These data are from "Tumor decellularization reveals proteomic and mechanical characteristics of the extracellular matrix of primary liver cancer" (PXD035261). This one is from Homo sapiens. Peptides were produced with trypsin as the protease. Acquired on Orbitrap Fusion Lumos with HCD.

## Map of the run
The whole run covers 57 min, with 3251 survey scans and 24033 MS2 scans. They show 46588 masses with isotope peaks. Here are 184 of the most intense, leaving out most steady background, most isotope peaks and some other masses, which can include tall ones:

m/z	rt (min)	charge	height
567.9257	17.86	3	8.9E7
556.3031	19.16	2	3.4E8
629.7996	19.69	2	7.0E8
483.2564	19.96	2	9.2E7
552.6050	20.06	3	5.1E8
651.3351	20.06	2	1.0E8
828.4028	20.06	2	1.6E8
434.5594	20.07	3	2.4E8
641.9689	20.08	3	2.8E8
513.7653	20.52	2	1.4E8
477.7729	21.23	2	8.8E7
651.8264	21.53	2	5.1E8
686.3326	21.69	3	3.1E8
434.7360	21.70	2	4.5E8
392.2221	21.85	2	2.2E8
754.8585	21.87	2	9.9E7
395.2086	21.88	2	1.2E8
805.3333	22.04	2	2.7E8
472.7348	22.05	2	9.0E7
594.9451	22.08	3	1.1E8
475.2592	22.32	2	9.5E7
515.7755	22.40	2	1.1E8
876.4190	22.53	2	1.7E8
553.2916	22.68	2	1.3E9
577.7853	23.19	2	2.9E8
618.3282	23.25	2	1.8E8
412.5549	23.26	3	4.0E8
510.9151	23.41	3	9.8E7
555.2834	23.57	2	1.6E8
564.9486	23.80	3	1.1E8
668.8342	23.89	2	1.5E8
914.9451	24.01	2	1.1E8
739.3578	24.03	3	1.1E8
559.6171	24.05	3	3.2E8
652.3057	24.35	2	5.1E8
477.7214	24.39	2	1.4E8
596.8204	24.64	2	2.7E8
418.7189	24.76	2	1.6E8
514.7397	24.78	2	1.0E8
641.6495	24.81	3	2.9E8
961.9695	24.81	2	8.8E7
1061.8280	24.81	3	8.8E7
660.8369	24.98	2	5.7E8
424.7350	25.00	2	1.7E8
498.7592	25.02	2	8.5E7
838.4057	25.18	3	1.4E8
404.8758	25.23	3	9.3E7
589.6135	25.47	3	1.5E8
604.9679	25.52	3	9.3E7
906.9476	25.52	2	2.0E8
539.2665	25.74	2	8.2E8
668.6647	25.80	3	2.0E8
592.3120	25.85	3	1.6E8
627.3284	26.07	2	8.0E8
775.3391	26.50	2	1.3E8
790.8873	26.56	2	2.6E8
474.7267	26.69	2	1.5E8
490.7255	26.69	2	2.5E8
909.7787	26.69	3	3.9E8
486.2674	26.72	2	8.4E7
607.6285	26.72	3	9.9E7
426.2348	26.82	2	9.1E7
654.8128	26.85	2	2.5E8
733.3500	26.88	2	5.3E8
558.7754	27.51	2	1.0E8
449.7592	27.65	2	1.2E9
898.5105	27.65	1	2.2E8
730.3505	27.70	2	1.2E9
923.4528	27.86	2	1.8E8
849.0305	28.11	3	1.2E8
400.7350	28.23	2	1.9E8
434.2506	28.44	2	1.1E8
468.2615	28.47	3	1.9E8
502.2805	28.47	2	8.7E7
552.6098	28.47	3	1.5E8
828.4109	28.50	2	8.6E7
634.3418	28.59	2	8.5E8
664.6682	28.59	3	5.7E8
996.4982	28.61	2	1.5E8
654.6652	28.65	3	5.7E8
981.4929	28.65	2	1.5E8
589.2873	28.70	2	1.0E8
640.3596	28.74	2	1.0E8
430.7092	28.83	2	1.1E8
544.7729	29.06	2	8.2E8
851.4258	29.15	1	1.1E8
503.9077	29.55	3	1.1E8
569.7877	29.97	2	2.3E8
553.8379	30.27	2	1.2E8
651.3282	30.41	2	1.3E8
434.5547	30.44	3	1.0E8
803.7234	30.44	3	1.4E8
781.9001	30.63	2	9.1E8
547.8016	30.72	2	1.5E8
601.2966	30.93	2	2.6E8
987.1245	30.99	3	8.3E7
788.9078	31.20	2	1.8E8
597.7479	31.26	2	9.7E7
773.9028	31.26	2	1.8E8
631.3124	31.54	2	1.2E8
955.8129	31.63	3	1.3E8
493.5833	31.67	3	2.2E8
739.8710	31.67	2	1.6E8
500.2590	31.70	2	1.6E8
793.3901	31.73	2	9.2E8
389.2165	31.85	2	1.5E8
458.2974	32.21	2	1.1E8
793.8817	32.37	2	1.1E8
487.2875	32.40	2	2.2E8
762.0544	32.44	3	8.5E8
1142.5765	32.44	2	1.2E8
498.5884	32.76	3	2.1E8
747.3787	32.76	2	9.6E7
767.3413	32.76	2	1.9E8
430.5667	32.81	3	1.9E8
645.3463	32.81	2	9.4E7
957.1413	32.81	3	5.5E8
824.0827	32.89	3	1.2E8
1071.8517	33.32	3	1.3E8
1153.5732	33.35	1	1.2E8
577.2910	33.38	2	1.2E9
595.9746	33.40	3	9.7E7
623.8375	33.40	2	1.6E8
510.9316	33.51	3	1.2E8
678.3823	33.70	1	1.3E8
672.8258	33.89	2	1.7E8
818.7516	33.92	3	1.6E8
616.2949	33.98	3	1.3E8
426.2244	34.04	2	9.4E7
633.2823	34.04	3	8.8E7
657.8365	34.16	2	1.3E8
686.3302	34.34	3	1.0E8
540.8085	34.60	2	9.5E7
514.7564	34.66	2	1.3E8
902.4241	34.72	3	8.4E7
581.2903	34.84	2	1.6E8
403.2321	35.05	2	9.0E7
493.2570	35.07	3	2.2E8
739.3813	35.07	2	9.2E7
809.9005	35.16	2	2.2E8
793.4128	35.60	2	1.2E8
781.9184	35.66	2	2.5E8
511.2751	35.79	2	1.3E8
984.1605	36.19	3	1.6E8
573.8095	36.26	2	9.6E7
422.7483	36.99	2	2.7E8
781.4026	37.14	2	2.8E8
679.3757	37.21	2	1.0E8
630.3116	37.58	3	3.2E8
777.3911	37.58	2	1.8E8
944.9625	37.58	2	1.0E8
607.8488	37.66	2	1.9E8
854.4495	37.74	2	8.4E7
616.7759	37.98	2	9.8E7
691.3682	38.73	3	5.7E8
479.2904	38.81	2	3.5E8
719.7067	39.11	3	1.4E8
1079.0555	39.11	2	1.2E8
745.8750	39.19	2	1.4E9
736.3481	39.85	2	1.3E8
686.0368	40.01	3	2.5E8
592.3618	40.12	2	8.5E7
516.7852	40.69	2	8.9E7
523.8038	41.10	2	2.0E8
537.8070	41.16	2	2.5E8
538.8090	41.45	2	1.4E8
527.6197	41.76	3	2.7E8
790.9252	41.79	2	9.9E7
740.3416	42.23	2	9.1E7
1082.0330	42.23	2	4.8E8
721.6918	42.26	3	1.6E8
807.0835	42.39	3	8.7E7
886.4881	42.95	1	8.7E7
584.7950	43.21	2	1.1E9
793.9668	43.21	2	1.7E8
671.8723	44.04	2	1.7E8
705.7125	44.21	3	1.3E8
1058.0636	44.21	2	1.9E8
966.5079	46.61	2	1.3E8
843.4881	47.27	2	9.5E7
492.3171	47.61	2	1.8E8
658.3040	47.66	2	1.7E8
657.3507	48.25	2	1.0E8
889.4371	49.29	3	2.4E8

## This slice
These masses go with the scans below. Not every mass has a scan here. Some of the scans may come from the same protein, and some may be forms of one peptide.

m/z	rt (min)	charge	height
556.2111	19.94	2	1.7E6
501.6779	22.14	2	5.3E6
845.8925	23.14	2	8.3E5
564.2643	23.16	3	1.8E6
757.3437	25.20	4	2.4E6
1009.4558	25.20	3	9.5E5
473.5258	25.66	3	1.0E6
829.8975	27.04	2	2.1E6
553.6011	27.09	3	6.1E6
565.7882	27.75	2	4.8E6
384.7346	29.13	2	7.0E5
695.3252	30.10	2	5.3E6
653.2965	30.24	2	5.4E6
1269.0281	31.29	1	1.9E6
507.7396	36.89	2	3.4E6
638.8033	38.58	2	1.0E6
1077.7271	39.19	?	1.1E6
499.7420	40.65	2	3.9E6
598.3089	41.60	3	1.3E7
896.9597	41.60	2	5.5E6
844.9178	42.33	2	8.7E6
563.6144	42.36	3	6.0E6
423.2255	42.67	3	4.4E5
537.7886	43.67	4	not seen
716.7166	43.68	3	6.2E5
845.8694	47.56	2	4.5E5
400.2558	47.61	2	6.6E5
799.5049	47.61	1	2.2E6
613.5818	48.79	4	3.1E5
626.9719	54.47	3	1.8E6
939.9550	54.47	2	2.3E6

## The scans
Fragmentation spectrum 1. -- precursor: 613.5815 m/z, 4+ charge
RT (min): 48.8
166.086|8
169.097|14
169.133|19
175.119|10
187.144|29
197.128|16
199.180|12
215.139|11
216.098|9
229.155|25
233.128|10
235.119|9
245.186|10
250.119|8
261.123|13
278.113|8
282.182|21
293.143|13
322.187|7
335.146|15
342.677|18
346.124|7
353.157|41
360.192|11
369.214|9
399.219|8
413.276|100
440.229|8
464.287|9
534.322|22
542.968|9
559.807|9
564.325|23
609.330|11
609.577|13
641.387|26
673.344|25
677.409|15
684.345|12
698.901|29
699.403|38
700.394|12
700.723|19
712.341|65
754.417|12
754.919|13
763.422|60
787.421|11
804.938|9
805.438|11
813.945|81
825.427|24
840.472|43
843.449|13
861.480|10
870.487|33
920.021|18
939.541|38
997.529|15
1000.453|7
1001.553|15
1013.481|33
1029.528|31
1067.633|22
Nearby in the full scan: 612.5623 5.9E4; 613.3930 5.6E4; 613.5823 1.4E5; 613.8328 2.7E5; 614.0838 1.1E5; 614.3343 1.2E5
Hits: {"SQHPYVLTEDTLKVYLNKFR": "99%"}
Protein: Collagen alpha-3(VI) chain (COL6A3, P12111)
Ions assigned:
813.945,y13²⁺
712.341,b6
763.422,y12²⁺
840.472,y6
353.157,b3
939.541,y7
699.403,y11²⁺ 13C
870.487,y14²⁺
187.144,internal-LT-CO
698.901,y11²⁺
641.387,y10²⁺
825.427,b7
564.325,y4
1067.633,y8
534.322,y8²⁺
700.723,y17³⁺ 13C
920.021,y15²⁺
197.128,internal-LT-H2O
335.146,b3-H2O
1001.553,y16²⁺
677.409,y5
609.577,precursor-NH3⁴⁺ 13C
754.919,y12-H2O²⁺ 13C
261.123,internal-PY
700.394,y17³⁺
754.417,y12-H2O²⁺
684.345,a6
609.330,precursor-NH3⁴⁺
360.192,internal-PYV
215.139,internal-LT
805.438,y13-NH3²⁺
861.480,y14-H2O²⁺
175.119,y1
233.128,internal-PY-CO
542.968,y13³⁺
559.807,y18⁴⁺
216.098,b2
804.938,y13-H2O²⁺
235.119,internal-HP
322.187,y2
346.124,internal-TED

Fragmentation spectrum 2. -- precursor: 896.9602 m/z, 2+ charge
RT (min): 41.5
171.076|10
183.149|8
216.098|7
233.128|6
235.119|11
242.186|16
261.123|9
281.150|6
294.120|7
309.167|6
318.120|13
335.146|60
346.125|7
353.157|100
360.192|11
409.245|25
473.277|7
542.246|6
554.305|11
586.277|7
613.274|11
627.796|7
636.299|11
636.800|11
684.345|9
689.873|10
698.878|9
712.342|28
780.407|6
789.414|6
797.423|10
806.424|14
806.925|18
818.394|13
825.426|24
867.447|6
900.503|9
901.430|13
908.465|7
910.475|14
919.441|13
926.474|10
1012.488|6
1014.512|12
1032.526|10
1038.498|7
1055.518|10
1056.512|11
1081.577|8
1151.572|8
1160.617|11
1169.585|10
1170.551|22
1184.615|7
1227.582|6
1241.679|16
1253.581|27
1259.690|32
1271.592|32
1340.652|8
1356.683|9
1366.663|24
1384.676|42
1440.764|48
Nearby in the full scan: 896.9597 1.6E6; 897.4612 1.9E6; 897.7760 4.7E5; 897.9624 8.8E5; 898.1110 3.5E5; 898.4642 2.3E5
Relative to scan 1, the neutral mass is about 658.39 Da lighter. Recurring here: that scan's b2, b3, b6 and b7. Moved by the same mass: that scan's y7 to 281.150 (y2 here), y8 to 409.245 (y3 here).
Hits: {"SQHPYVLTEDTLKVY": "99%"}
Protein: Collagen alpha-3(VI) chain (COL6A3, P12111)
Ions assigned:
353.157,b3
335.146,b3-H2O
1440.764,y12
1384.676,b12
1271.592,b11
712.342,b6
1253.581,b11-H2O
409.245,y3
825.426,b7
1366.663,b12-H2O
1170.551,b10
806.925,b14²⁺ 13C
242.186,internal-LK
806.424,b14²⁺
360.192,internal-PYV
235.119,internal-HP
636.800,b11²⁺ 13C
613.274,b5
636.299,b11²⁺
1055.518,b9
926.474,b8
797.423,b14-H2O²⁺
684.345,a6
261.123,internal-PY
1356.683,a12
1081.577,y9
473.277,internal-PYVL
1038.498,b9-NH3
908.465,b8-H2O
216.098,b2
346.125,internal-TED
789.414,y13²⁺
233.128,internal-PY-CO
780.407,y13-H2O²⁺
281.150,y2
867.447,y7

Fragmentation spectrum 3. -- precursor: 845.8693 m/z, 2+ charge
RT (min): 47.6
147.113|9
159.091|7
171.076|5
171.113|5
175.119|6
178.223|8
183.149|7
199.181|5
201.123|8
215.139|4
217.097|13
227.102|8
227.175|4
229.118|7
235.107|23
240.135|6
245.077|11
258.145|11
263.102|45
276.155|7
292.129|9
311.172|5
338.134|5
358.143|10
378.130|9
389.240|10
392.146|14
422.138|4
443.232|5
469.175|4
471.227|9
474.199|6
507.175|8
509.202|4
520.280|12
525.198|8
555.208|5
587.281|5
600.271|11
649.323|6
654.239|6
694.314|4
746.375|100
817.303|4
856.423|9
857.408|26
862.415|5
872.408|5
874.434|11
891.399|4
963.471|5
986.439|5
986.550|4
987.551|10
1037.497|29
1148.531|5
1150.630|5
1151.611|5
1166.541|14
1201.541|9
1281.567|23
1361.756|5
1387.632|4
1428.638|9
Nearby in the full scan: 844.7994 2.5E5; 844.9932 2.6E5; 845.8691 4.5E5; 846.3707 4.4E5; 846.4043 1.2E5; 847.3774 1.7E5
Hits: {"FDFDEYQPEMLEK": "99%"}
Protein: Collagen alpha-3(VI) chain (COL6A3, P12111)
Ions assigned:
746.375,y6
263.102,b2
1037.497,y8
857.408,y7-NH3
235.107,a2
1281.567,y10
392.146,internal-FDE
1166.541,y9
520.280,y4
874.434,y7
258.145,y2-H2O
600.271,internal-PEMLE
245.077,internal-DE
358.143,internal-PEM
389.240,y3
856.423,y7-H2O
1428.638,y11
378.130,internal-DFD
147.113,y1
471.227,internal-PEML
292.129,internal-YQ
507.175,internal-DFDE
525.198,b4
227.102,internal-PE
276.155,y2
654.239,b5
649.323,y5
1148.531,y9-H2O
555.208,internal-FDEY
817.303,b6

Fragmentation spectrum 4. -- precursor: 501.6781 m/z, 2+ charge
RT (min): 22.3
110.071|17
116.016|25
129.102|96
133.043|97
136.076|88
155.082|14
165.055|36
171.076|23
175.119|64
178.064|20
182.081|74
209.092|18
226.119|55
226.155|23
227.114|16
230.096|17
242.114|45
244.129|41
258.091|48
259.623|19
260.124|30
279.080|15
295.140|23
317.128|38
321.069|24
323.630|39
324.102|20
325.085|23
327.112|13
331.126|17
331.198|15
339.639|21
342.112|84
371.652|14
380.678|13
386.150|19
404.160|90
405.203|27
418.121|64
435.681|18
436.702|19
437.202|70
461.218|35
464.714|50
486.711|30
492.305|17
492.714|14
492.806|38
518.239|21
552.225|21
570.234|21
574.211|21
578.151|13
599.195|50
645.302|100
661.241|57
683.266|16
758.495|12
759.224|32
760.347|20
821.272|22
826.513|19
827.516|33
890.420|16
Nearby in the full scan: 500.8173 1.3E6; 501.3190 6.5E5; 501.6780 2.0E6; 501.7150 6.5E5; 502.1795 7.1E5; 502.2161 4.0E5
Hits: {"DKC[Carbamidomethyl]PC[Carbamidomethyl]C[Carbamidomethyl]Y": "80%", "none of these": "20%"}
Protein: Collagen alpha-3(VI) chain (COL6A3, P12111), if the peptide is right
Ions assigned:
133.043,imm C(cam)
404.160,b3
136.076,imm Y
342.112,y2
182.081,y1
418.121,internal-C[Carbamidomethyl]PC[Carbamidomethyl]
661.241,b5
226.119,b2-H2O
599.195,y4
244.129,b2
759.224,y5
821.272,b6
324.102,y2-H2O
386.150,b3-H2O
331.126,b5²⁺
578.151,internal-C[Carbamidomethyl]PC[Carbamidomethyl]C[Carbamidomethyl]

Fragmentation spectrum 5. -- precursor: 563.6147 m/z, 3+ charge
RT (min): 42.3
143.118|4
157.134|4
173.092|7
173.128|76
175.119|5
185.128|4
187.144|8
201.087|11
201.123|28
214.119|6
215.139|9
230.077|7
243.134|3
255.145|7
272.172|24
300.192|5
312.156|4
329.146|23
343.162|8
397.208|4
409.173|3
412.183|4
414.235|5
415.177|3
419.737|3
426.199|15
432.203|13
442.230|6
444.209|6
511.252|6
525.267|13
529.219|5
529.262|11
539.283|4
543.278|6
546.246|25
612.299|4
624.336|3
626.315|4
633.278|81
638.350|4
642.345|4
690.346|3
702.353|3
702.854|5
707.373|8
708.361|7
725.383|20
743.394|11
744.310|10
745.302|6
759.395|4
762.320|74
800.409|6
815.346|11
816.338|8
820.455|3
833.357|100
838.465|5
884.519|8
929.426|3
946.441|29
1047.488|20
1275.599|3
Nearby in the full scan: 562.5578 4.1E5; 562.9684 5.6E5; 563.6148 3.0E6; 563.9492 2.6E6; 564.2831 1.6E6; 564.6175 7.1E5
Hits: {"SIVNDLTIAESNC[Carbamidomethyl]PR": "99%"}
Protein: Collagen alpha-3(VI) chain (COL6A3, P12111)
Ions assigned:
833.357,y7
633.278,y5
173.128,a2
762.320,y6
946.441,y8
201.123,b2
546.246,y4
272.172,y2
329.146,internal-VND
1047.488,y9
725.383,b7-H2O
432.203,y3
815.346,y7-H2O
743.394,b7
529.262,b5
201.087,internal-AE
744.310,y6-H2O
215.139,internal-LT
187.144,internal-LT-CO
343.162,internal-NDL
816.338,y7-NH3
255.145,y2-NH3
173.092,internal-AE-CO
230.077,internal-ND
444.209,internal-NDLT
511.252,b5-H2O
442.230,internal-IVND
214.119,internal-VN
300.192,b3
175.119,y1
529.219,y4-NH3
414.235,b4
838.465,b8-H2O
642.345,b6
397.208,b4-NH3
185.128,internal-IA
157.134,internal-IA-CO
415.177,y3-NH3
624.336,b6-H2O
1275.599,y11

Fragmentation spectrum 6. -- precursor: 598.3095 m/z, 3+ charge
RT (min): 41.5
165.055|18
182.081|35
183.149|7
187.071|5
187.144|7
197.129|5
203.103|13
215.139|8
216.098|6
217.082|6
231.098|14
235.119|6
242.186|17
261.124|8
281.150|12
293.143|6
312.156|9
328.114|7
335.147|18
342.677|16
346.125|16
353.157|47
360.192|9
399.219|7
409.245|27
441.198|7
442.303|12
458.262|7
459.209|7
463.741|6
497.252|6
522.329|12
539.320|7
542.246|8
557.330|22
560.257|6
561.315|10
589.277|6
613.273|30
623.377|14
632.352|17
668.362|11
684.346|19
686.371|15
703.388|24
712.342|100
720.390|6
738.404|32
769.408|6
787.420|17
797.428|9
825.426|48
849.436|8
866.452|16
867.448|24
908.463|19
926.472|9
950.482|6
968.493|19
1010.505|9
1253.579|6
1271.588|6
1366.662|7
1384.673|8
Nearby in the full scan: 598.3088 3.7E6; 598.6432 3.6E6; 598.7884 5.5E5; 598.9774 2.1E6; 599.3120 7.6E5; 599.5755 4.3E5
Same neutral mass as scan 2, in a different charge state and at about the same time. Recurring here: that scan's b6, b7, b8, b11, b12, y2, y3 and y7.
Hits: {"SQHPYVLTEDTLKVY": "99%"}
Protein: Collagen alpha-3(VI) chain (COL6A3, P12111)
Ions assigned:
712.342,b6
825.426,b7
353.157,b3
182.081,y1
738.404,y6
613.273,b5
409.245,y3
867.448,y7
908.463,b8-H2O
968.493,y8
684.346,a6
335.147,b3-H2O
242.186,internal-LK
346.125,internal-TED
623.377,y5
231.098,internal-TE
203.103,internal-TE-CO
281.150,y2
522.329,y4
442.303,internal-TLKV
797.428,a7
926.472,b8
360.192,internal-PYV
1384.673,b12
215.139,internal-LT
261.124,internal-PY
849.436,y7-H2O
328.114,internal-TED-H2O
459.209,internal-LTED
1366.662,b12-H2O
187.144,internal-LT-CO
458.262,internal-DTLK
463.741,b8²⁺
950.482,y8-H2O
1271.588,b11
235.119,internal-HP
1253.579,b11-H2O
217.082,internal-DT
216.098,b2
497.252,internal-HPYV
720.390,y6-H2O
197.129,internal-LT-H2O

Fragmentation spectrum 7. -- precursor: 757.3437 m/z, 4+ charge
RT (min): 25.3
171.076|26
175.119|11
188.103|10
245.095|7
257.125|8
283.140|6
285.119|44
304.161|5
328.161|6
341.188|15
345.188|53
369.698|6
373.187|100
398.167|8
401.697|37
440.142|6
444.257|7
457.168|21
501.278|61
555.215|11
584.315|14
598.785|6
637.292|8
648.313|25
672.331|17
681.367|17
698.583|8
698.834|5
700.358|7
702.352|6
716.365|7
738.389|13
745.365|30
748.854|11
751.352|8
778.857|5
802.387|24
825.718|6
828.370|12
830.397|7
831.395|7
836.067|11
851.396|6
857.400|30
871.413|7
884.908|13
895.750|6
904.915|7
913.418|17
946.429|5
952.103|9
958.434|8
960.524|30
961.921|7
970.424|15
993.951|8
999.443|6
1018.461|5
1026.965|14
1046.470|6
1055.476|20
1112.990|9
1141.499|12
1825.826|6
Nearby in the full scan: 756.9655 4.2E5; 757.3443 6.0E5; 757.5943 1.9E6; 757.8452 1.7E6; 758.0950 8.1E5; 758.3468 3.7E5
Hits: {"GDP[Oxidation]GNP[Oxidation]GQDSQERGPKGETGDLGPM[Oxidation]GVP[Oxidation]GR": "35%", "none of these": "65%"}
Protein: Collagen alpha-3(VI) chain (COL6A3, P12111), if the peptide is right
Ions assigned:
373.187,y7²⁺
501.278,y5
345.188,y3
285.119,internal-P[Oxidation]GN
401.697,y8²⁺
857.400,y25³⁺
745.365,y7
171.076,internal-P[Oxidation]G
648.313,y6
802.387,y8
457.168,b5
681.367,y7-CH4SO
341.188,y7-CH4SO²⁺
970.424,b19²⁺
584.315,y6-CH4SO
738.389,y8-CH4SO
1141.499,b23²⁺
175.119,y1
1112.990,b22²⁺
952.103,y28³⁺
398.167,internal-P[Oxidation]GNP[Oxidation]
444.257,y4
245.095,internal-PM[Oxidation]
369.698,y8-CH4SO²⁺
440.142,b5-NH3
328.161,y3-NH3

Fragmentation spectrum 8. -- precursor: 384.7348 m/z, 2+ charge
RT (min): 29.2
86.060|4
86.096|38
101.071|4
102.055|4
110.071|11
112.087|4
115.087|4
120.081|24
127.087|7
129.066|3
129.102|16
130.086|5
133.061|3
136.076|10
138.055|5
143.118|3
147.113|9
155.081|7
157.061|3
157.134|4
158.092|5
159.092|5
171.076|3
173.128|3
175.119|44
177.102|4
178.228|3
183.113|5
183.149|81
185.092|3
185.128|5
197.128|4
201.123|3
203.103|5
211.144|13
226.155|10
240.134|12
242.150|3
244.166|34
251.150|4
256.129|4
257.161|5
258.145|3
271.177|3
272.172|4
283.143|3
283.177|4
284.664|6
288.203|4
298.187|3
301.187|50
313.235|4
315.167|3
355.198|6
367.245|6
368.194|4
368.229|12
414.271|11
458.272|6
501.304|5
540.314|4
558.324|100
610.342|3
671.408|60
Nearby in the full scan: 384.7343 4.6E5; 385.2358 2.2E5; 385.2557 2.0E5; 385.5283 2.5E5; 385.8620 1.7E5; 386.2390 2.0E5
Hits: {"PIGSIGPK": "99%"}
Protein: Collagen alpha-3(VI) chain (COL6A3, P12111)
Ions assigned:
558.324,y6
183.149,a2
671.408,y7
301.187,y3
86.096,imm L/I
244.166,y2
129.102,y1-H2O
211.144,b2
240.134,internal-IGS-H2O
414.271,y4
226.155,y2-H2O
147.113,y1
155.081,internal-GP
127.087,internal-GP-CO
355.198,b4
501.304,y5
183.113,internal-SI-H2O
130.086,y1-NH3
540.314,y6-H2O
283.177,y3-H2O
315.167,internal-GSIG
173.128,internal-SI-CO
201.123,internal-SI
242.150,y5-H2O²⁺
258.145,internal-IGS

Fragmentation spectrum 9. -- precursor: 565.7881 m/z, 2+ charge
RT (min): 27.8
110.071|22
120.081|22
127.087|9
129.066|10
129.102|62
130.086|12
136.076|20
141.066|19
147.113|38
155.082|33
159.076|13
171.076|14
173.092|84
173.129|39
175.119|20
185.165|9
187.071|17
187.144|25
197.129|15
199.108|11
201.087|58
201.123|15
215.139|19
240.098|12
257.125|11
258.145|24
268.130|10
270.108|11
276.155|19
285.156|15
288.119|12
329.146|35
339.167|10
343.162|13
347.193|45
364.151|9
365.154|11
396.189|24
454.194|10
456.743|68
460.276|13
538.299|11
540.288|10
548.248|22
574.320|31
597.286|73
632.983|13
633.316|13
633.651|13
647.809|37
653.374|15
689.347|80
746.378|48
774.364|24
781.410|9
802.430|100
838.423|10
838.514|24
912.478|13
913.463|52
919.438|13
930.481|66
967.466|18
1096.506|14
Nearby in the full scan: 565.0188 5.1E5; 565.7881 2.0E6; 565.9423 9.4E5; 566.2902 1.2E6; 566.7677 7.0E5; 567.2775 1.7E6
Hits: {"AEQLDNIAEK": "99%"}
Protein: Collagen alpha-3(VI) chain (COL6A3, P12111)
Ions assigned:
802.430,y7
173.092,a2
689.347,y6
456.743,y8-H2O²⁺
930.481,y8
129.102,y1-H2O
201.087,b2
913.463,y8-NH3
347.193,y3
147.113,y1
329.146,b3
574.320,y5
258.145,y2-H2O
276.155,y2
343.162,internal-LDN
460.276,y4
912.478,y8-H2O
130.086,y1-NH3

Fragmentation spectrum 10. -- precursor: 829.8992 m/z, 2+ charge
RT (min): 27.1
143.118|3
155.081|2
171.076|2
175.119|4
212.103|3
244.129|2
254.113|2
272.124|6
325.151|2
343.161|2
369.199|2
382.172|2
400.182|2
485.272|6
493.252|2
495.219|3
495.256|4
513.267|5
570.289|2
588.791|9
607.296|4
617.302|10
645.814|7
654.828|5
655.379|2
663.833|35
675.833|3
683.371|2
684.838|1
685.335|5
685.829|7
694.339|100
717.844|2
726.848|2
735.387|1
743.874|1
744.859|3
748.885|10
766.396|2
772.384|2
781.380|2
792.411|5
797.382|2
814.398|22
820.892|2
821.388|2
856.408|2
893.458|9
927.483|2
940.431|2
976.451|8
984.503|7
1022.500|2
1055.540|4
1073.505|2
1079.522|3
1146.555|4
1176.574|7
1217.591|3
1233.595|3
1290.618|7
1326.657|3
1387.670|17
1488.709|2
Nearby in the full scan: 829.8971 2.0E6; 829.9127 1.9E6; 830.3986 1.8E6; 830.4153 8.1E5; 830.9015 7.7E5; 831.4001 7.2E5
Hits: {"DGVPGGPGETGKNGGFGR": "99%"}
Protein: Collagen alpha-3(VI) chain (COL6A3, P12111)
Ions assigned:
694.339,y15²⁺
1387.670,y15
617.302,y13²⁺
893.458,y9
588.791,y12²⁺
1290.618,y14
1176.574,y12
645.814,y14²⁺
685.829,y15-NH3²⁺
272.124,b3
685.335,y15-H2O²⁺
792.411,y8
607.296,y6
175.119,y1
212.103,internal-PGG
1233.595,y13
1079.522,y11
495.219,internal-PGGPGE
772.384,y17²⁺
821.388,precursor-NH3²⁺
493.252,y5
254.113,b3-H2O
1022.500,y10
244.129,a3
820.892,precursor-H2O²⁺
155.081,internal-PG
570.289,internal-PGETGK
743.874,y16²⁺
735.387,y7

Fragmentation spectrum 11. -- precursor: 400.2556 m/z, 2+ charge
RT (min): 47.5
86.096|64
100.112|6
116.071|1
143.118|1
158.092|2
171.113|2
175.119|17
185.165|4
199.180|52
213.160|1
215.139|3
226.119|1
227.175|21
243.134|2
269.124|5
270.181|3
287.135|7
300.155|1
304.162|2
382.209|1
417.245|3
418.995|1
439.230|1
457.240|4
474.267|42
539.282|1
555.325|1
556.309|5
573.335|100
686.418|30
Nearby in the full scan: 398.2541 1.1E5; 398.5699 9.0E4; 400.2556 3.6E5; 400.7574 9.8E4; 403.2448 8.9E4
Hits: {"ILVGLER": "99%"}
Protein: Collagen alpha-3(VI) chain (COL6A3, P12111)
Ions assigned:
573.335,y5
86.096,imm L/I
199.180,a2
474.267,y4
686.418,y6
227.175,b2
175.119,y1
287.135,y2-NH3
556.309,y5-NH3
185.165,internal-LV-CO
457.240,y4-NH3
417.245,y3
270.181,internal-LVG
215.139,internal-LE-CO
158.092,y1-NH3
304.162,y2
243.134,internal-LE
171.113,internal-GL
143.118,internal-GL-CO
213.160,internal-LV
555.325,y5-H2O
300.155,internal-GLE

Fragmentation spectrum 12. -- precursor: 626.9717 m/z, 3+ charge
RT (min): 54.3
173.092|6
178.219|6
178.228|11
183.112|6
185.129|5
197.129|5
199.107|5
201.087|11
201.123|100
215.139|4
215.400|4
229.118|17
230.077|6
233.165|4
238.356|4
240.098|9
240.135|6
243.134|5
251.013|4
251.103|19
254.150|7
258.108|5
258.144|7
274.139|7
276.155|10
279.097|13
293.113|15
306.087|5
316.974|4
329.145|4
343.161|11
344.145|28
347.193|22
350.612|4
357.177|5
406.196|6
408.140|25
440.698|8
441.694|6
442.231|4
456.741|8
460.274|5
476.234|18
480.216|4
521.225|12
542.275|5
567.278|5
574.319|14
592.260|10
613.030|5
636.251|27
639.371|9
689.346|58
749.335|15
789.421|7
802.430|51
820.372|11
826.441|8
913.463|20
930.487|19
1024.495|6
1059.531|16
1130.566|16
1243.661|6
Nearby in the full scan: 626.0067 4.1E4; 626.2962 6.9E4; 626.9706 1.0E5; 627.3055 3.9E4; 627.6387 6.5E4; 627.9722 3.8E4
Against scan 9, this peptide measures about 748.33 Da heavier. The peaks in common include scan 9's y2, y3, y4, y5, y6, y7 and y8.
Hits: {"DLDYELAEQLDNIAEK": "99%"}
Protein: Collagen alpha-3(VI) chain (COL6A3, P12111)
Ions assigned:
201.123,a2
689.346,y6
802.430,y7
344.145,b3
636.251,b5
408.140,internal-DYE
347.193,y3
913.463,y8-NH3
930.487,y8
251.103,internal-DY-CO
229.118,b2
1130.566,y10
1059.531,y9
749.335,b6
293.113,internal-YE
574.319,y5
279.097,internal-DY
521.225,internal-LDYE
343.161,internal-LDN
820.372,b7
201.087,internal-AE
276.155,y2
240.098,internal-EQ-H2O
456.741,y8-H2O²⁺
258.144,y2-H2O
173.092,internal-AE-CO
1243.661,y11
230.077,internal-DN
406.196,internal-YEL
243.134,internal-EL
357.177,internal-QLD
185.129,internal-LA
258.108,internal-EQ
460.274,y4
215.139,internal-EL-CO
329.145,internal-AEQ
442.231,internal-LAEQ

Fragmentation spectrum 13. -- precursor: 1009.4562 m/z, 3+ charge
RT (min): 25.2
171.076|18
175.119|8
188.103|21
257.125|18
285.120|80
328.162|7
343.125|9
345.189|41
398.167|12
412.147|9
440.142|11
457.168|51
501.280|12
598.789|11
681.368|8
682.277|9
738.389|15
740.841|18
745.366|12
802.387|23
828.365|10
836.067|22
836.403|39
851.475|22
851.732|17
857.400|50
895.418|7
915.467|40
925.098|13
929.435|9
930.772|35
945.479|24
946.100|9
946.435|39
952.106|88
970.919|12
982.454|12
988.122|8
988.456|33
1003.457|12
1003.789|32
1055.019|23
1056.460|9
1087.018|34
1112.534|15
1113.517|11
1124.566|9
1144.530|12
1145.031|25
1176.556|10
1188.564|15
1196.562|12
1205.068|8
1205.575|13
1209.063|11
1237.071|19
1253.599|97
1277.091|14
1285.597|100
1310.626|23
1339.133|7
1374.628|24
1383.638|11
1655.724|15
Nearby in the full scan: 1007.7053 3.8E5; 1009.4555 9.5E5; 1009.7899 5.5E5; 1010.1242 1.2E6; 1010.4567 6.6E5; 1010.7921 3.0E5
Hits: {"GDP[Oxidation]GNPGQDSQERGP[Oxidation]KGETGDLGPM[Oxidation]GVP[Oxidation]GR": "25%", "GDP[Oxidation]GNPGQDSQERGP[Oxidation]KGETGDLGP[Oxidation]MGVP[Oxidation]GR": "10%", "none of these": "65%"}
The site of the modification is ambiguous.
Protein: Collagen alpha-3(VI) chain (COL6A3, P12111), if the peptide is right
Ions assigned for the first candidate:
1285.597,y25²⁺
1253.599,y25-CH4SO²⁺
952.106,y28³⁺
285.120,internal-P[Oxidation]GN
457.168,b5
345.189,y3
915.467,y9
1087.018,y21²⁺
1003.789,precursor-NH3³⁺
1145.031,y22²⁺ 13C
1374.628,y14
1310.626,y14-CH4SO
1055.019,y21-CH4SO²⁺
802.387,y8
851.475,y9-CH4SO
1237.071,y24²⁺
1188.564,y12
738.389,y8-CH4SO
1112.534,y22-CH4SO²⁺
1277.091,y25-NH3²⁺
1205.575,y24-CH4SO²⁺ 13C
1144.530,y22²⁺
398.167,internal-PGQD
1003.457,precursor-H2O³⁺
745.366,y7
501.280,y5
440.142,b5-NH3
343.125,b4
1124.566,y12-CH4SO
681.368,y7-CH4SO
988.122,precursor-CH4SO³⁺
175.119,y1
1205.068,y24-CH4SO²⁺
328.162,y3-NH3

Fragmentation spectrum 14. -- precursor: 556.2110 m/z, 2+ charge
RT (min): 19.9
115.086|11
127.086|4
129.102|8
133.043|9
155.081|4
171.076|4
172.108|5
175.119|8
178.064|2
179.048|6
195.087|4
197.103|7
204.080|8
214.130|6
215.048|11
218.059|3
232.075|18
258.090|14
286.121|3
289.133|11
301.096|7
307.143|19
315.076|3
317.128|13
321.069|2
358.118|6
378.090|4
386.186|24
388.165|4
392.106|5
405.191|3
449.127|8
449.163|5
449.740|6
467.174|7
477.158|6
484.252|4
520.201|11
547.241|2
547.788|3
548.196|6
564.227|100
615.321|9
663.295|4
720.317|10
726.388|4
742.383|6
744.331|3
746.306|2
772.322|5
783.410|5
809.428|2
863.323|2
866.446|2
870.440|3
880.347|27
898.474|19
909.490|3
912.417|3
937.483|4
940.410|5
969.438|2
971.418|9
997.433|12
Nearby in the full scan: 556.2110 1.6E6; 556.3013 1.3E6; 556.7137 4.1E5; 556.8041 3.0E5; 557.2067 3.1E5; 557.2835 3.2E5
Hits: {"AC[Carbamidomethyl]C[Carbamidomethyl]GVPC[Carbamidomethyl]KC[Carbamidomethyl]": "99%"}
Protein: Collagen alpha-3(VI) chain (COL6A3, P12111)
Ions assigned:
564.227,y4
880.347,y7
386.186,internal-PC[Carbamidomethyl]K
307.143,y2
232.075,b2
258.090,internal-PC[Carbamidomethyl]
317.128,internal-C[Carbamidomethyl]GV
520.201,a5
289.133,y2-H2O
720.317,y6
133.043,imm C(cam)
449.127,b4
204.080,a2
467.174,y3
548.196,b5
179.048,y1
477.158,internal-C[Carbamidomethyl]C[Carbamidomethyl]GV
392.106,b3
449.163,y3-H2O
378.090,internal-C[Carbamidomethyl]C[Carbamidomethyl]G
663.295,y5
218.059,internal-C[Carbamidomethyl]G
863.323,y7-NH3
321.069,internal-C[Carbamidomethyl]C[Carbamidomethyl]

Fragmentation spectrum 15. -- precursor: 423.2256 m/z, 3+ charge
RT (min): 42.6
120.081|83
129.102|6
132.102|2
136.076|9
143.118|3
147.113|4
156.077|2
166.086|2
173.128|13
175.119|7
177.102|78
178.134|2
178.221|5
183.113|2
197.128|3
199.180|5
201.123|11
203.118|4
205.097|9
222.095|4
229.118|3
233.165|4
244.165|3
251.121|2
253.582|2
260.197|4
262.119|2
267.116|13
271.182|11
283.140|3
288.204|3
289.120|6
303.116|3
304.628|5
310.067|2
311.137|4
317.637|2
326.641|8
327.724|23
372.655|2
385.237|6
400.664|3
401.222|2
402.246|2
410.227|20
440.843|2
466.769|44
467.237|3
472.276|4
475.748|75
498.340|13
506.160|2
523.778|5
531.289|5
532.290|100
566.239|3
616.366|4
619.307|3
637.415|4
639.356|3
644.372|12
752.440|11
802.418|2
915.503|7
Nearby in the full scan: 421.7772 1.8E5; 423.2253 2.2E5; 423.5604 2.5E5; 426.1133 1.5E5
Hits: {"GFMYDRPLRL": "99%"}
Protein: Collagen alpha-3(VI) chain (COL6A3, P12111)
Ions assigned:
532.290,y8²⁺
120.081,imm F
177.102,a2
466.769,y7²⁺
327.724,y5²⁺
498.340,y4
752.440,y6-NH3
205.097,b2
136.076,imm Y
915.503,y7-NH3
385.237,y6²⁺
523.778,y8-NH3²⁺
637.415,y5-NH3
566.239,internal-MYDR
288.204,y2
132.102,y1

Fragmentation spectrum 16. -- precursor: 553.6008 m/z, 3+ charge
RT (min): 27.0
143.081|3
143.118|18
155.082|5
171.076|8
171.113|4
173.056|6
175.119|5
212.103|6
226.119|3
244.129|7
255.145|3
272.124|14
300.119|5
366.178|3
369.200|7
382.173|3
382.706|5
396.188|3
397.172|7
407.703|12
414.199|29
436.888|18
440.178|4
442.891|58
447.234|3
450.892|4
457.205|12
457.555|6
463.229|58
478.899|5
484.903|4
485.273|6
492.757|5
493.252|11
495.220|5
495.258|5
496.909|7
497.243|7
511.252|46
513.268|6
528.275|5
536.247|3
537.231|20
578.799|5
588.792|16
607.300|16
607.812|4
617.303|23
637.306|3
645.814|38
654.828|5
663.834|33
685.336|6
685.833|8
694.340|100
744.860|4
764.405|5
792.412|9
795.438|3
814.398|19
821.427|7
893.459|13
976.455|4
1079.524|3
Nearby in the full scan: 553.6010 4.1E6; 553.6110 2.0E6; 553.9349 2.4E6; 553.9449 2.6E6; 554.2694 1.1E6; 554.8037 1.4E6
The same neutral mass as scan 10, at another charge and at about the same time. The peaks in common include that scan's y6, y8, y9, y11, y12²⁺, y13²⁺, y14²⁺ and y15²⁺.
Hits: {"DGVPGGPGETGKNGGFGR": "99%"}
Protein: Collagen alpha-3(VI) chain (COL6A3, P12111)
Ions assigned:
694.340,y15²⁺
463.229,y15³⁺
645.814,y14²⁺
617.303,y13²⁺
607.300,y6
588.792,y12²⁺
272.124,b3
893.459,y9
493.252,y5
792.412,y8
685.833,y15-NH3²⁺
244.129,a3
685.336,y15-H2O²⁺
173.056,b2
212.103,internal-PGG
175.119,y1
495.220,internal-PGGPGE
1079.524,y11
447.234,y9²⁺
366.178,internal-PGGPG

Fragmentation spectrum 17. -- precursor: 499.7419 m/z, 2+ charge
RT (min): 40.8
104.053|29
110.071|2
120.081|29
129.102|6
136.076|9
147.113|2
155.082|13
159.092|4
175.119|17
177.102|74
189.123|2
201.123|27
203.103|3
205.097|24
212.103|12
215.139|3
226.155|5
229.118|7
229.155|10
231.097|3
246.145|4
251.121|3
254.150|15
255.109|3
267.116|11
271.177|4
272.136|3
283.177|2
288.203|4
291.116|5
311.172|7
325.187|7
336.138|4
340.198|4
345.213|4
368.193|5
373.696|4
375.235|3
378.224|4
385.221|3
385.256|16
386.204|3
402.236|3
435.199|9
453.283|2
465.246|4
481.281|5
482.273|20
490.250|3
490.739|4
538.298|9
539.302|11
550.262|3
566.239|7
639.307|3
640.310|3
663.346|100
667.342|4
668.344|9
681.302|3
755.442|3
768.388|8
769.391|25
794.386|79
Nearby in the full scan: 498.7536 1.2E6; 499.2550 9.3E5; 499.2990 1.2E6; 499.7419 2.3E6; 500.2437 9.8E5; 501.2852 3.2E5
Hits: {"GFMYDRPL": "80%", "none of these": "20%"}
Protein: Collagen alpha-3(VI) chain (COL6A3, P12111), if the peptide is right
Ions assigned:
663.346,y5
794.386,y6
177.102,a2
120.081,imm F
104.053,imm M
205.097,b2
482.273,y4-H2O
385.256,y3
229.155,y2
435.199,internal-YDR
136.076,imm Y
566.239,internal-MYDR
336.138,b3
490.739,precursor-H2O²⁺
272.136,internal-DR

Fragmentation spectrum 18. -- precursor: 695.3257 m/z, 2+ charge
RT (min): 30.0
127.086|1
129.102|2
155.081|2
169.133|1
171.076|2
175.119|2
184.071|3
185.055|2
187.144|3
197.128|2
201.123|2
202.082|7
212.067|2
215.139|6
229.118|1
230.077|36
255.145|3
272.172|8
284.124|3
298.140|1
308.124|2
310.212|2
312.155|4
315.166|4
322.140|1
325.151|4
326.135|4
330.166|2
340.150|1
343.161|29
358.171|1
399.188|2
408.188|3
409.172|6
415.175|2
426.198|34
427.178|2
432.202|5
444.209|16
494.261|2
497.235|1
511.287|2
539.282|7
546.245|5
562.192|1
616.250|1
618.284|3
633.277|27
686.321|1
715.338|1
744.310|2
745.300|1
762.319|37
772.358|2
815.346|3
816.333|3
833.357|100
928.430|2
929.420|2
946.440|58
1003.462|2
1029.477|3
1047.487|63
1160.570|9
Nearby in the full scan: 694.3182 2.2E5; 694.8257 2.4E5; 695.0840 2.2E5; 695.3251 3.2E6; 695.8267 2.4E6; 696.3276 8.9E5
Against scan 5, the neutral mass is about 299.19 Da lighter. The peaks in common include scan 5's y2, y3, y4, y5, y6, y7, y8 and y9. Moved by the same mass: scan 5's b5 to 230.077 (b2 here), b6 to 343.161 (b3 here), b7 to 444.209 (b4 here).
Hits: {"NDLTIAESNC[Carbamidomethyl]PR": "99%"}
Protein: Collagen alpha-3(VI) chain (COL6A3, P12111)
Ions assigned:
833.357,y7
1047.487,y9
946.440,y8
762.319,y6
230.077,b2
426.198,b4-H2O
343.161,b3
633.277,y5
444.209,b4
1160.570,y10
272.172,y2
539.282,b5-H2O
202.082,a2
215.139,internal-LT
546.245,y4
432.202,y3
326.135,b3-NH3
315.166,a3
325.151,b3-H2O
312.155,internal-DLT-H2O
187.144,internal-LT-CO
816.333,y7-NH3
255.145,y2-NH3
815.346,y7-H2O
1029.477,y9-H2O
330.166,internal-DLT
175.119,y1
197.128,internal-LT-H2O
929.420,y8-NH3
744.310,y6-H2O
415.175,y3-NH3
212.067,b2-H2O
427.178,b4-NH3
201.123,internal-DL-CO
928.430,y8-H2O
686.321,precursor-H2O²⁺
229.118,internal-DL
745.300,y6-NH3
616.250,y5-NH3

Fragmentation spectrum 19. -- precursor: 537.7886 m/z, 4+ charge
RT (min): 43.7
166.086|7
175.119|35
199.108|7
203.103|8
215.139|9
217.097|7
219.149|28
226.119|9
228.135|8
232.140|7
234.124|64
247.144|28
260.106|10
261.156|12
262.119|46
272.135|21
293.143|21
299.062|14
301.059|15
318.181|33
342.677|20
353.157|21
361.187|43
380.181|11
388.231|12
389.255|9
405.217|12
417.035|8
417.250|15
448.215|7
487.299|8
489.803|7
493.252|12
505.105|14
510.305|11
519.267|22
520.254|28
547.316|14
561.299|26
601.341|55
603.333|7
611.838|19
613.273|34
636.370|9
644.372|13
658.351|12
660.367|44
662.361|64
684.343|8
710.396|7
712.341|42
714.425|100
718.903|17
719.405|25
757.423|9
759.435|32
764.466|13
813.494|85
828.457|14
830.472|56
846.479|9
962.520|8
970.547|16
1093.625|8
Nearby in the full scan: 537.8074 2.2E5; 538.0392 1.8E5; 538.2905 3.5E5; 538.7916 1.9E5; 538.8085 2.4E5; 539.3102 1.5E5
Compared with scan 1, the neutral mass is about 303.17 Da lighter. The peaks in common include that scan's b3 and b6. Shifted by that mass, divided by the ion's charge: that scan's y4 to 261.156 (y2 here), y7 to 636.370 (y5 here), y8 to 764.466 (y6 here), y10²⁺ to 489.803 (y8²⁺ here), y11²⁺ to 547.316 (y9²⁺ here).
Hits: {"SQHPYVLTEDTLKVYLNK": "99%"}
Protein: Collagen alpha-3(VI) chain (COL6A3, P12111)
Ions assigned:
662.361,y11²⁺
712.341,b6
613.273,b5
759.435,y13-H2O²⁺
719.405,y12²⁺ 13C
353.157,b3
611.838,y10²⁺
718.903,y12²⁺
547.316,y9²⁺
764.466,y6
261.156,y2
636.370,y5
684.343,a6
1093.625,y9
217.097,b4-NH3²⁺
710.396,y12-NH3²⁺
489.803,y8²⁺

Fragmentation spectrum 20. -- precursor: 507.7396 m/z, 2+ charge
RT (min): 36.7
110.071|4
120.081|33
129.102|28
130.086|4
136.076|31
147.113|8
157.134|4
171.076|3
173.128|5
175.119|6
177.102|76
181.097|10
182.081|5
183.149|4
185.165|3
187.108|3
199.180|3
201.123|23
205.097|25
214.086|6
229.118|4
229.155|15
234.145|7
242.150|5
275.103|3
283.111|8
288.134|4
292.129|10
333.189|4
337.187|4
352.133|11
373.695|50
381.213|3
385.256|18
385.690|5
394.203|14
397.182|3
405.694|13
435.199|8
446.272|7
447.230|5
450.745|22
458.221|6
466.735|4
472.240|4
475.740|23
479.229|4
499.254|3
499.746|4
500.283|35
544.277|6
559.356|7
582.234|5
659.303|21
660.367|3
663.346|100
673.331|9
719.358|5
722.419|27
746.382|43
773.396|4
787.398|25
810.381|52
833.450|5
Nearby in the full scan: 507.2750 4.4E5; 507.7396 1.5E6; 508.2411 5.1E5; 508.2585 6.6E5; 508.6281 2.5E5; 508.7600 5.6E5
Hits: {"GFM[Oxidation]YDRPL": "99%"}
Protein: Collagen alpha-3(VI) chain (COL6A3, P12111)
Ions assigned:
663.346,y5
177.102,a2
810.381,y6
373.695,y6-CH4SO²⁺
746.382,y6-CH4SO
500.283,y4
120.081,imm F
136.076,imm Y
205.097,b2
475.740,precursor-CH4SO²⁺
385.256,y3
229.155,y2
405.694,y6²⁺
352.133,b3
435.199,internal-YDR
582.234,internal-M[Oxidation]YDR
447.230,y7-CH4SO²⁺
288.134,b3-CH4SO
479.229,y7²⁺
397.182,y6-NH3²⁺

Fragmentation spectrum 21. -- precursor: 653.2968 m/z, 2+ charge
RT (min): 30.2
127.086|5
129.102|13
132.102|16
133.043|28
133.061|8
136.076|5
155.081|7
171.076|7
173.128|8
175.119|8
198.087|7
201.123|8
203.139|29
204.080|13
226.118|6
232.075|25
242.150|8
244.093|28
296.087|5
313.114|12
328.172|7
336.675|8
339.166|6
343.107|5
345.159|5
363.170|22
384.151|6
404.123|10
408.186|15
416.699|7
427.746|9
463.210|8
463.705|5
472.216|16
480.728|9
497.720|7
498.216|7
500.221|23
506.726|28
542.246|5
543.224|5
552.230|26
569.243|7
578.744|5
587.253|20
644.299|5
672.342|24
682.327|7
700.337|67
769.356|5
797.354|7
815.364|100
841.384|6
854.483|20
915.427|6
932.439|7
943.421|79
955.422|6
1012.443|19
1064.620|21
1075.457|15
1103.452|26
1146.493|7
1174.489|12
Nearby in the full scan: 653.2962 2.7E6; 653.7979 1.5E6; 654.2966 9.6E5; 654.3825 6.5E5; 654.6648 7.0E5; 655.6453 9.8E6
Hits: {"GNRGDSIDQC[Carbamidomethyl]AL": "99%"}
Protein: Collagen alpha-3(VI) chain (COL6A3, P12111)
Ions assigned:
815.364,b8
943.421,b9
700.337,b7
203.139,y2
133.043,imm C(cam)
244.093,internal-DQ
1103.452,b10
552.230,b10²⁺
232.075,internal-C[Carbamidomethyl]A
672.342,a7
500.221,b5
363.170,y3
587.253,b6
132.102,y1
472.216,b9²⁺
1075.457,a10
408.186,b8²⁺
204.080,internal-C[Carbamidomethyl]A-CO
1174.489,b11
404.123,internal-DQC[Carbamidomethyl]
173.128,internal-SI-CO
463.210,b9-H2O²⁺
201.123,internal-SI
1146.493,a11
569.243,b6-H2O
682.327,b7-H2O
328.172,b3
797.354,b8-H2O
915.427,a9
463.705,b9-NH3²⁺
578.744,b11-H2O²⁺
345.159,y3-H2O
543.224,b10-H2O²⁺

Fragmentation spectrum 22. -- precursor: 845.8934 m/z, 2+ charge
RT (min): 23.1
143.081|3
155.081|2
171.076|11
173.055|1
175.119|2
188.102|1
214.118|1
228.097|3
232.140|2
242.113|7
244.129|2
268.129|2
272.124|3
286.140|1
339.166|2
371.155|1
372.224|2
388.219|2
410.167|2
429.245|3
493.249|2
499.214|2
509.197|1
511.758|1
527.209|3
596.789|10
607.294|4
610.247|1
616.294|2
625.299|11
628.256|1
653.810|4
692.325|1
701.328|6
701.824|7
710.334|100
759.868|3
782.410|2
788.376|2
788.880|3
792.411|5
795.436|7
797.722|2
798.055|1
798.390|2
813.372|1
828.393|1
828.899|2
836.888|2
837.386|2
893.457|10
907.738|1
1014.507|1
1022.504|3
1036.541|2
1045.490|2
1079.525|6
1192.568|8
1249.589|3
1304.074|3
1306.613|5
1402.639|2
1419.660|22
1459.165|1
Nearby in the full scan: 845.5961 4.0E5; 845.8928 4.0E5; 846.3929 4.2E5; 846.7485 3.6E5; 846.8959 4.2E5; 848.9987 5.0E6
Relative to scan 10, this peptide measures about 31.99 Da heavier. Shared peaks include scan 10's b3, y1, y5, y6, y8, y9, y10 and y11. Moved by the same mass, divided by the ion's charge: that scan's y15 to 1419.660, y15²⁺ to 710.334, y16²⁺ to 759.868, y17²⁺ to 788.376.
Hits: {"DGVP[Oxidation]GGP[Oxidation]GETGKNGGFGR": "90%"}
Protein: Collagen alpha-3(VI) chain (COL6A3, P12111)
Ions assigned:
710.334,y15²⁺
1419.660,y15
625.299,y13²⁺
171.076,internal-P[Oxidation]G
893.457,y9
596.789,y12²⁺
1192.568,y12
701.824,y15-NH3²⁺
701.328,y15-H2O²⁺
1079.525,y11
1306.613,y14
792.411,y8
607.294,y6
653.810,y14²⁺
228.097,internal-P[Oxidation]GG
1022.504,y10
1249.589,y13
143.081,internal-P[Oxidation]G-CO
788.880,y17²⁺ 13C
759.868,y16²⁺
527.209,internal-P[Oxidation]GGP[Oxidation]GE
272.124,b3
493.249,y5
837.386,precursor-NH3²⁺
244.129,a3
788.376,y17²⁺
175.119,y1
232.140,y2
499.214,b6
836.888,precursor-H2O²⁺
616.294,y13-H2O²⁺
1402.639,y15-NH3
173.055,b2
511.758,y10²⁺

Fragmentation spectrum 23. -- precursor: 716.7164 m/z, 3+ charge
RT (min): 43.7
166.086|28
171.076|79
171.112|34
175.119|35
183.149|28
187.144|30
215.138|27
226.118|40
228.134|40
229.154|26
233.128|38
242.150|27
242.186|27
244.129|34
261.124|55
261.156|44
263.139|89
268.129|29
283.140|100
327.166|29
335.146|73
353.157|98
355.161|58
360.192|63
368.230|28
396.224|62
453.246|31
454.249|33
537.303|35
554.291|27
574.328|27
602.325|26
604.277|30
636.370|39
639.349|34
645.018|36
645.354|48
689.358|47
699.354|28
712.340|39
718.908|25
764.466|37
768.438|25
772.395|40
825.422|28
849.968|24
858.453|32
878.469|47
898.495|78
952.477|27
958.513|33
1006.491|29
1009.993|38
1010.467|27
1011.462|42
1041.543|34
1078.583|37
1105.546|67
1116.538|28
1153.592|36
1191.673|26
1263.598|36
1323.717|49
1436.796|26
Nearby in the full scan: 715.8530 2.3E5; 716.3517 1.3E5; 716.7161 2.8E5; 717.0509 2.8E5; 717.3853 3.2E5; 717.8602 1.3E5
The same neutral mass as scan 19, in a different charge state and at about the same time. Recurring here: scan 19's b3, b6, y2, y5, y6 and y12²⁺.
Hits: {"SQHPYVLTEDTLKVYLNK": "99%"}
Protein: Collagen alpha-3(VI) chain (COL6A3, P12111)
Ions assigned:
353.157,b3
898.495,y15²⁺
335.146,b3-H2O
360.192,internal-PYV
1323.717,y11
645.354,y16³⁺ 13C
261.156,y2
712.340,b6
636.370,y5
764.466,y6
645.018,y16³⁺
537.303,y4
244.129,y2-NH3
958.513,y16-NH3²⁺
825.422,b7
1436.796,y12
718.908,y12²⁺
768.438,y13²⁺
849.968,y14²⁺

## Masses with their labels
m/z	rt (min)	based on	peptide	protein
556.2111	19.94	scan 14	AC[Carbamidomethyl]C[Carbamidomethyl]GVPC[Carbamidomethyl]KC[Carbamidomethyl]	COL6A3
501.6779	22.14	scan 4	DKC[Carbamidomethyl]PC[Carbamidomethyl]C[Carbamidomethyl]Y (uncertain)	COL6A3, if the peptide is right
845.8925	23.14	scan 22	DGVP[Oxidation]GGP[Oxidation]GETGKNGGFGR	COL6A3
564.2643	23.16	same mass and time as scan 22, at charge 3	DGVP[Oxidation]GGP[Oxidation]GETGKNGGFGR	COL6A3
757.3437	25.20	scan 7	GDP[Oxidation]GNP[Oxidation]GQDSQERGPKGETGDLGPM[Oxidation]GVP[Oxidation]GR (only a guess)	COL6A3, if the peptide is right
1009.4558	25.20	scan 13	GDP[Oxidation]GNPGQDSQERGP[Oxidation]KGETGDLGPM[Oxidation]GVP[Oxidation]GR (only a guess)	COL6A3, if the peptide is right
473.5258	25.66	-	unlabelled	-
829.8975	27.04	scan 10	DGVPGGPGETGKNGGFGR	COL6A3
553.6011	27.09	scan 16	DGVPGGPGETGKNGGFGR	COL6A3
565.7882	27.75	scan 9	AEQLDNIAEK	COL6A3
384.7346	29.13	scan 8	PIGSIGPK	COL6A3
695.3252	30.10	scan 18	NDLTIAESNC[Carbamidomethyl]PR	COL6A3
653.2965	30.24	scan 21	GNRGDSIDQC[Carbamidomethyl]AL	COL6A3
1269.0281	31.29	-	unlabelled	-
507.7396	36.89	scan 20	GFM[Oxidation]YDRPL	COL6A3
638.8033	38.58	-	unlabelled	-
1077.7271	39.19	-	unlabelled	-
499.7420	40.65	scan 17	GFMYDRPL (uncertain)	COL6A3, if the peptide is right
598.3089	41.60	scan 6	SQHPYVLTEDTLKVY	COL6A3
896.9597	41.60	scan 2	SQHPYVLTEDTLKVY	COL6A3
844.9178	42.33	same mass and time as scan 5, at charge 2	SIVNDLTIAESNC[Carbamidomethyl]PR	COL6A3
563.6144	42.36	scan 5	SIVNDLTIAESNC[Carbamidomethyl]PR	COL6A3
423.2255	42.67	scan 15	GFMYDRPLRL	COL6A3
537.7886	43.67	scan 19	SQHPYVLTEDTLKVYLNK	COL6A3
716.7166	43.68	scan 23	SQHPYVLTEDTLKVYLNK	COL6A3
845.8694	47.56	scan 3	FDFDEYQPEMLEK	COL6A3
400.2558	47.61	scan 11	ILVGLER	COL6A3
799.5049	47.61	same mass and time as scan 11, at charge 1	ILVGLER	COL6A3
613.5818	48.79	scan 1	SQHPYVLTEDTLKVYLNKFR	COL6A3
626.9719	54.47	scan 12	DLDYELAEQLDNIAEK	COL6A3
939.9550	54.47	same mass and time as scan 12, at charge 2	DLDYELAEQLDNIAEK	COL6A3

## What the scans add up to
- Scans 1, 2, 3, 5, 6, 8, 9, 10, 11, 12, 14, 15, 16, 18, 19, 20, 21, 22 and 23: 15 peptides of Collagen alpha-3(VI) chain (COL6A3, P12111). These scans cover residues 1901-1913, 1919-1938, 1978-1984, 1999-2008, 2012-2036, 2045-2052, 2185-2202, 2368-2379 and 2427-2441 of its 3177 residues. Scans 4, 7, 13 and 17 may belong here too.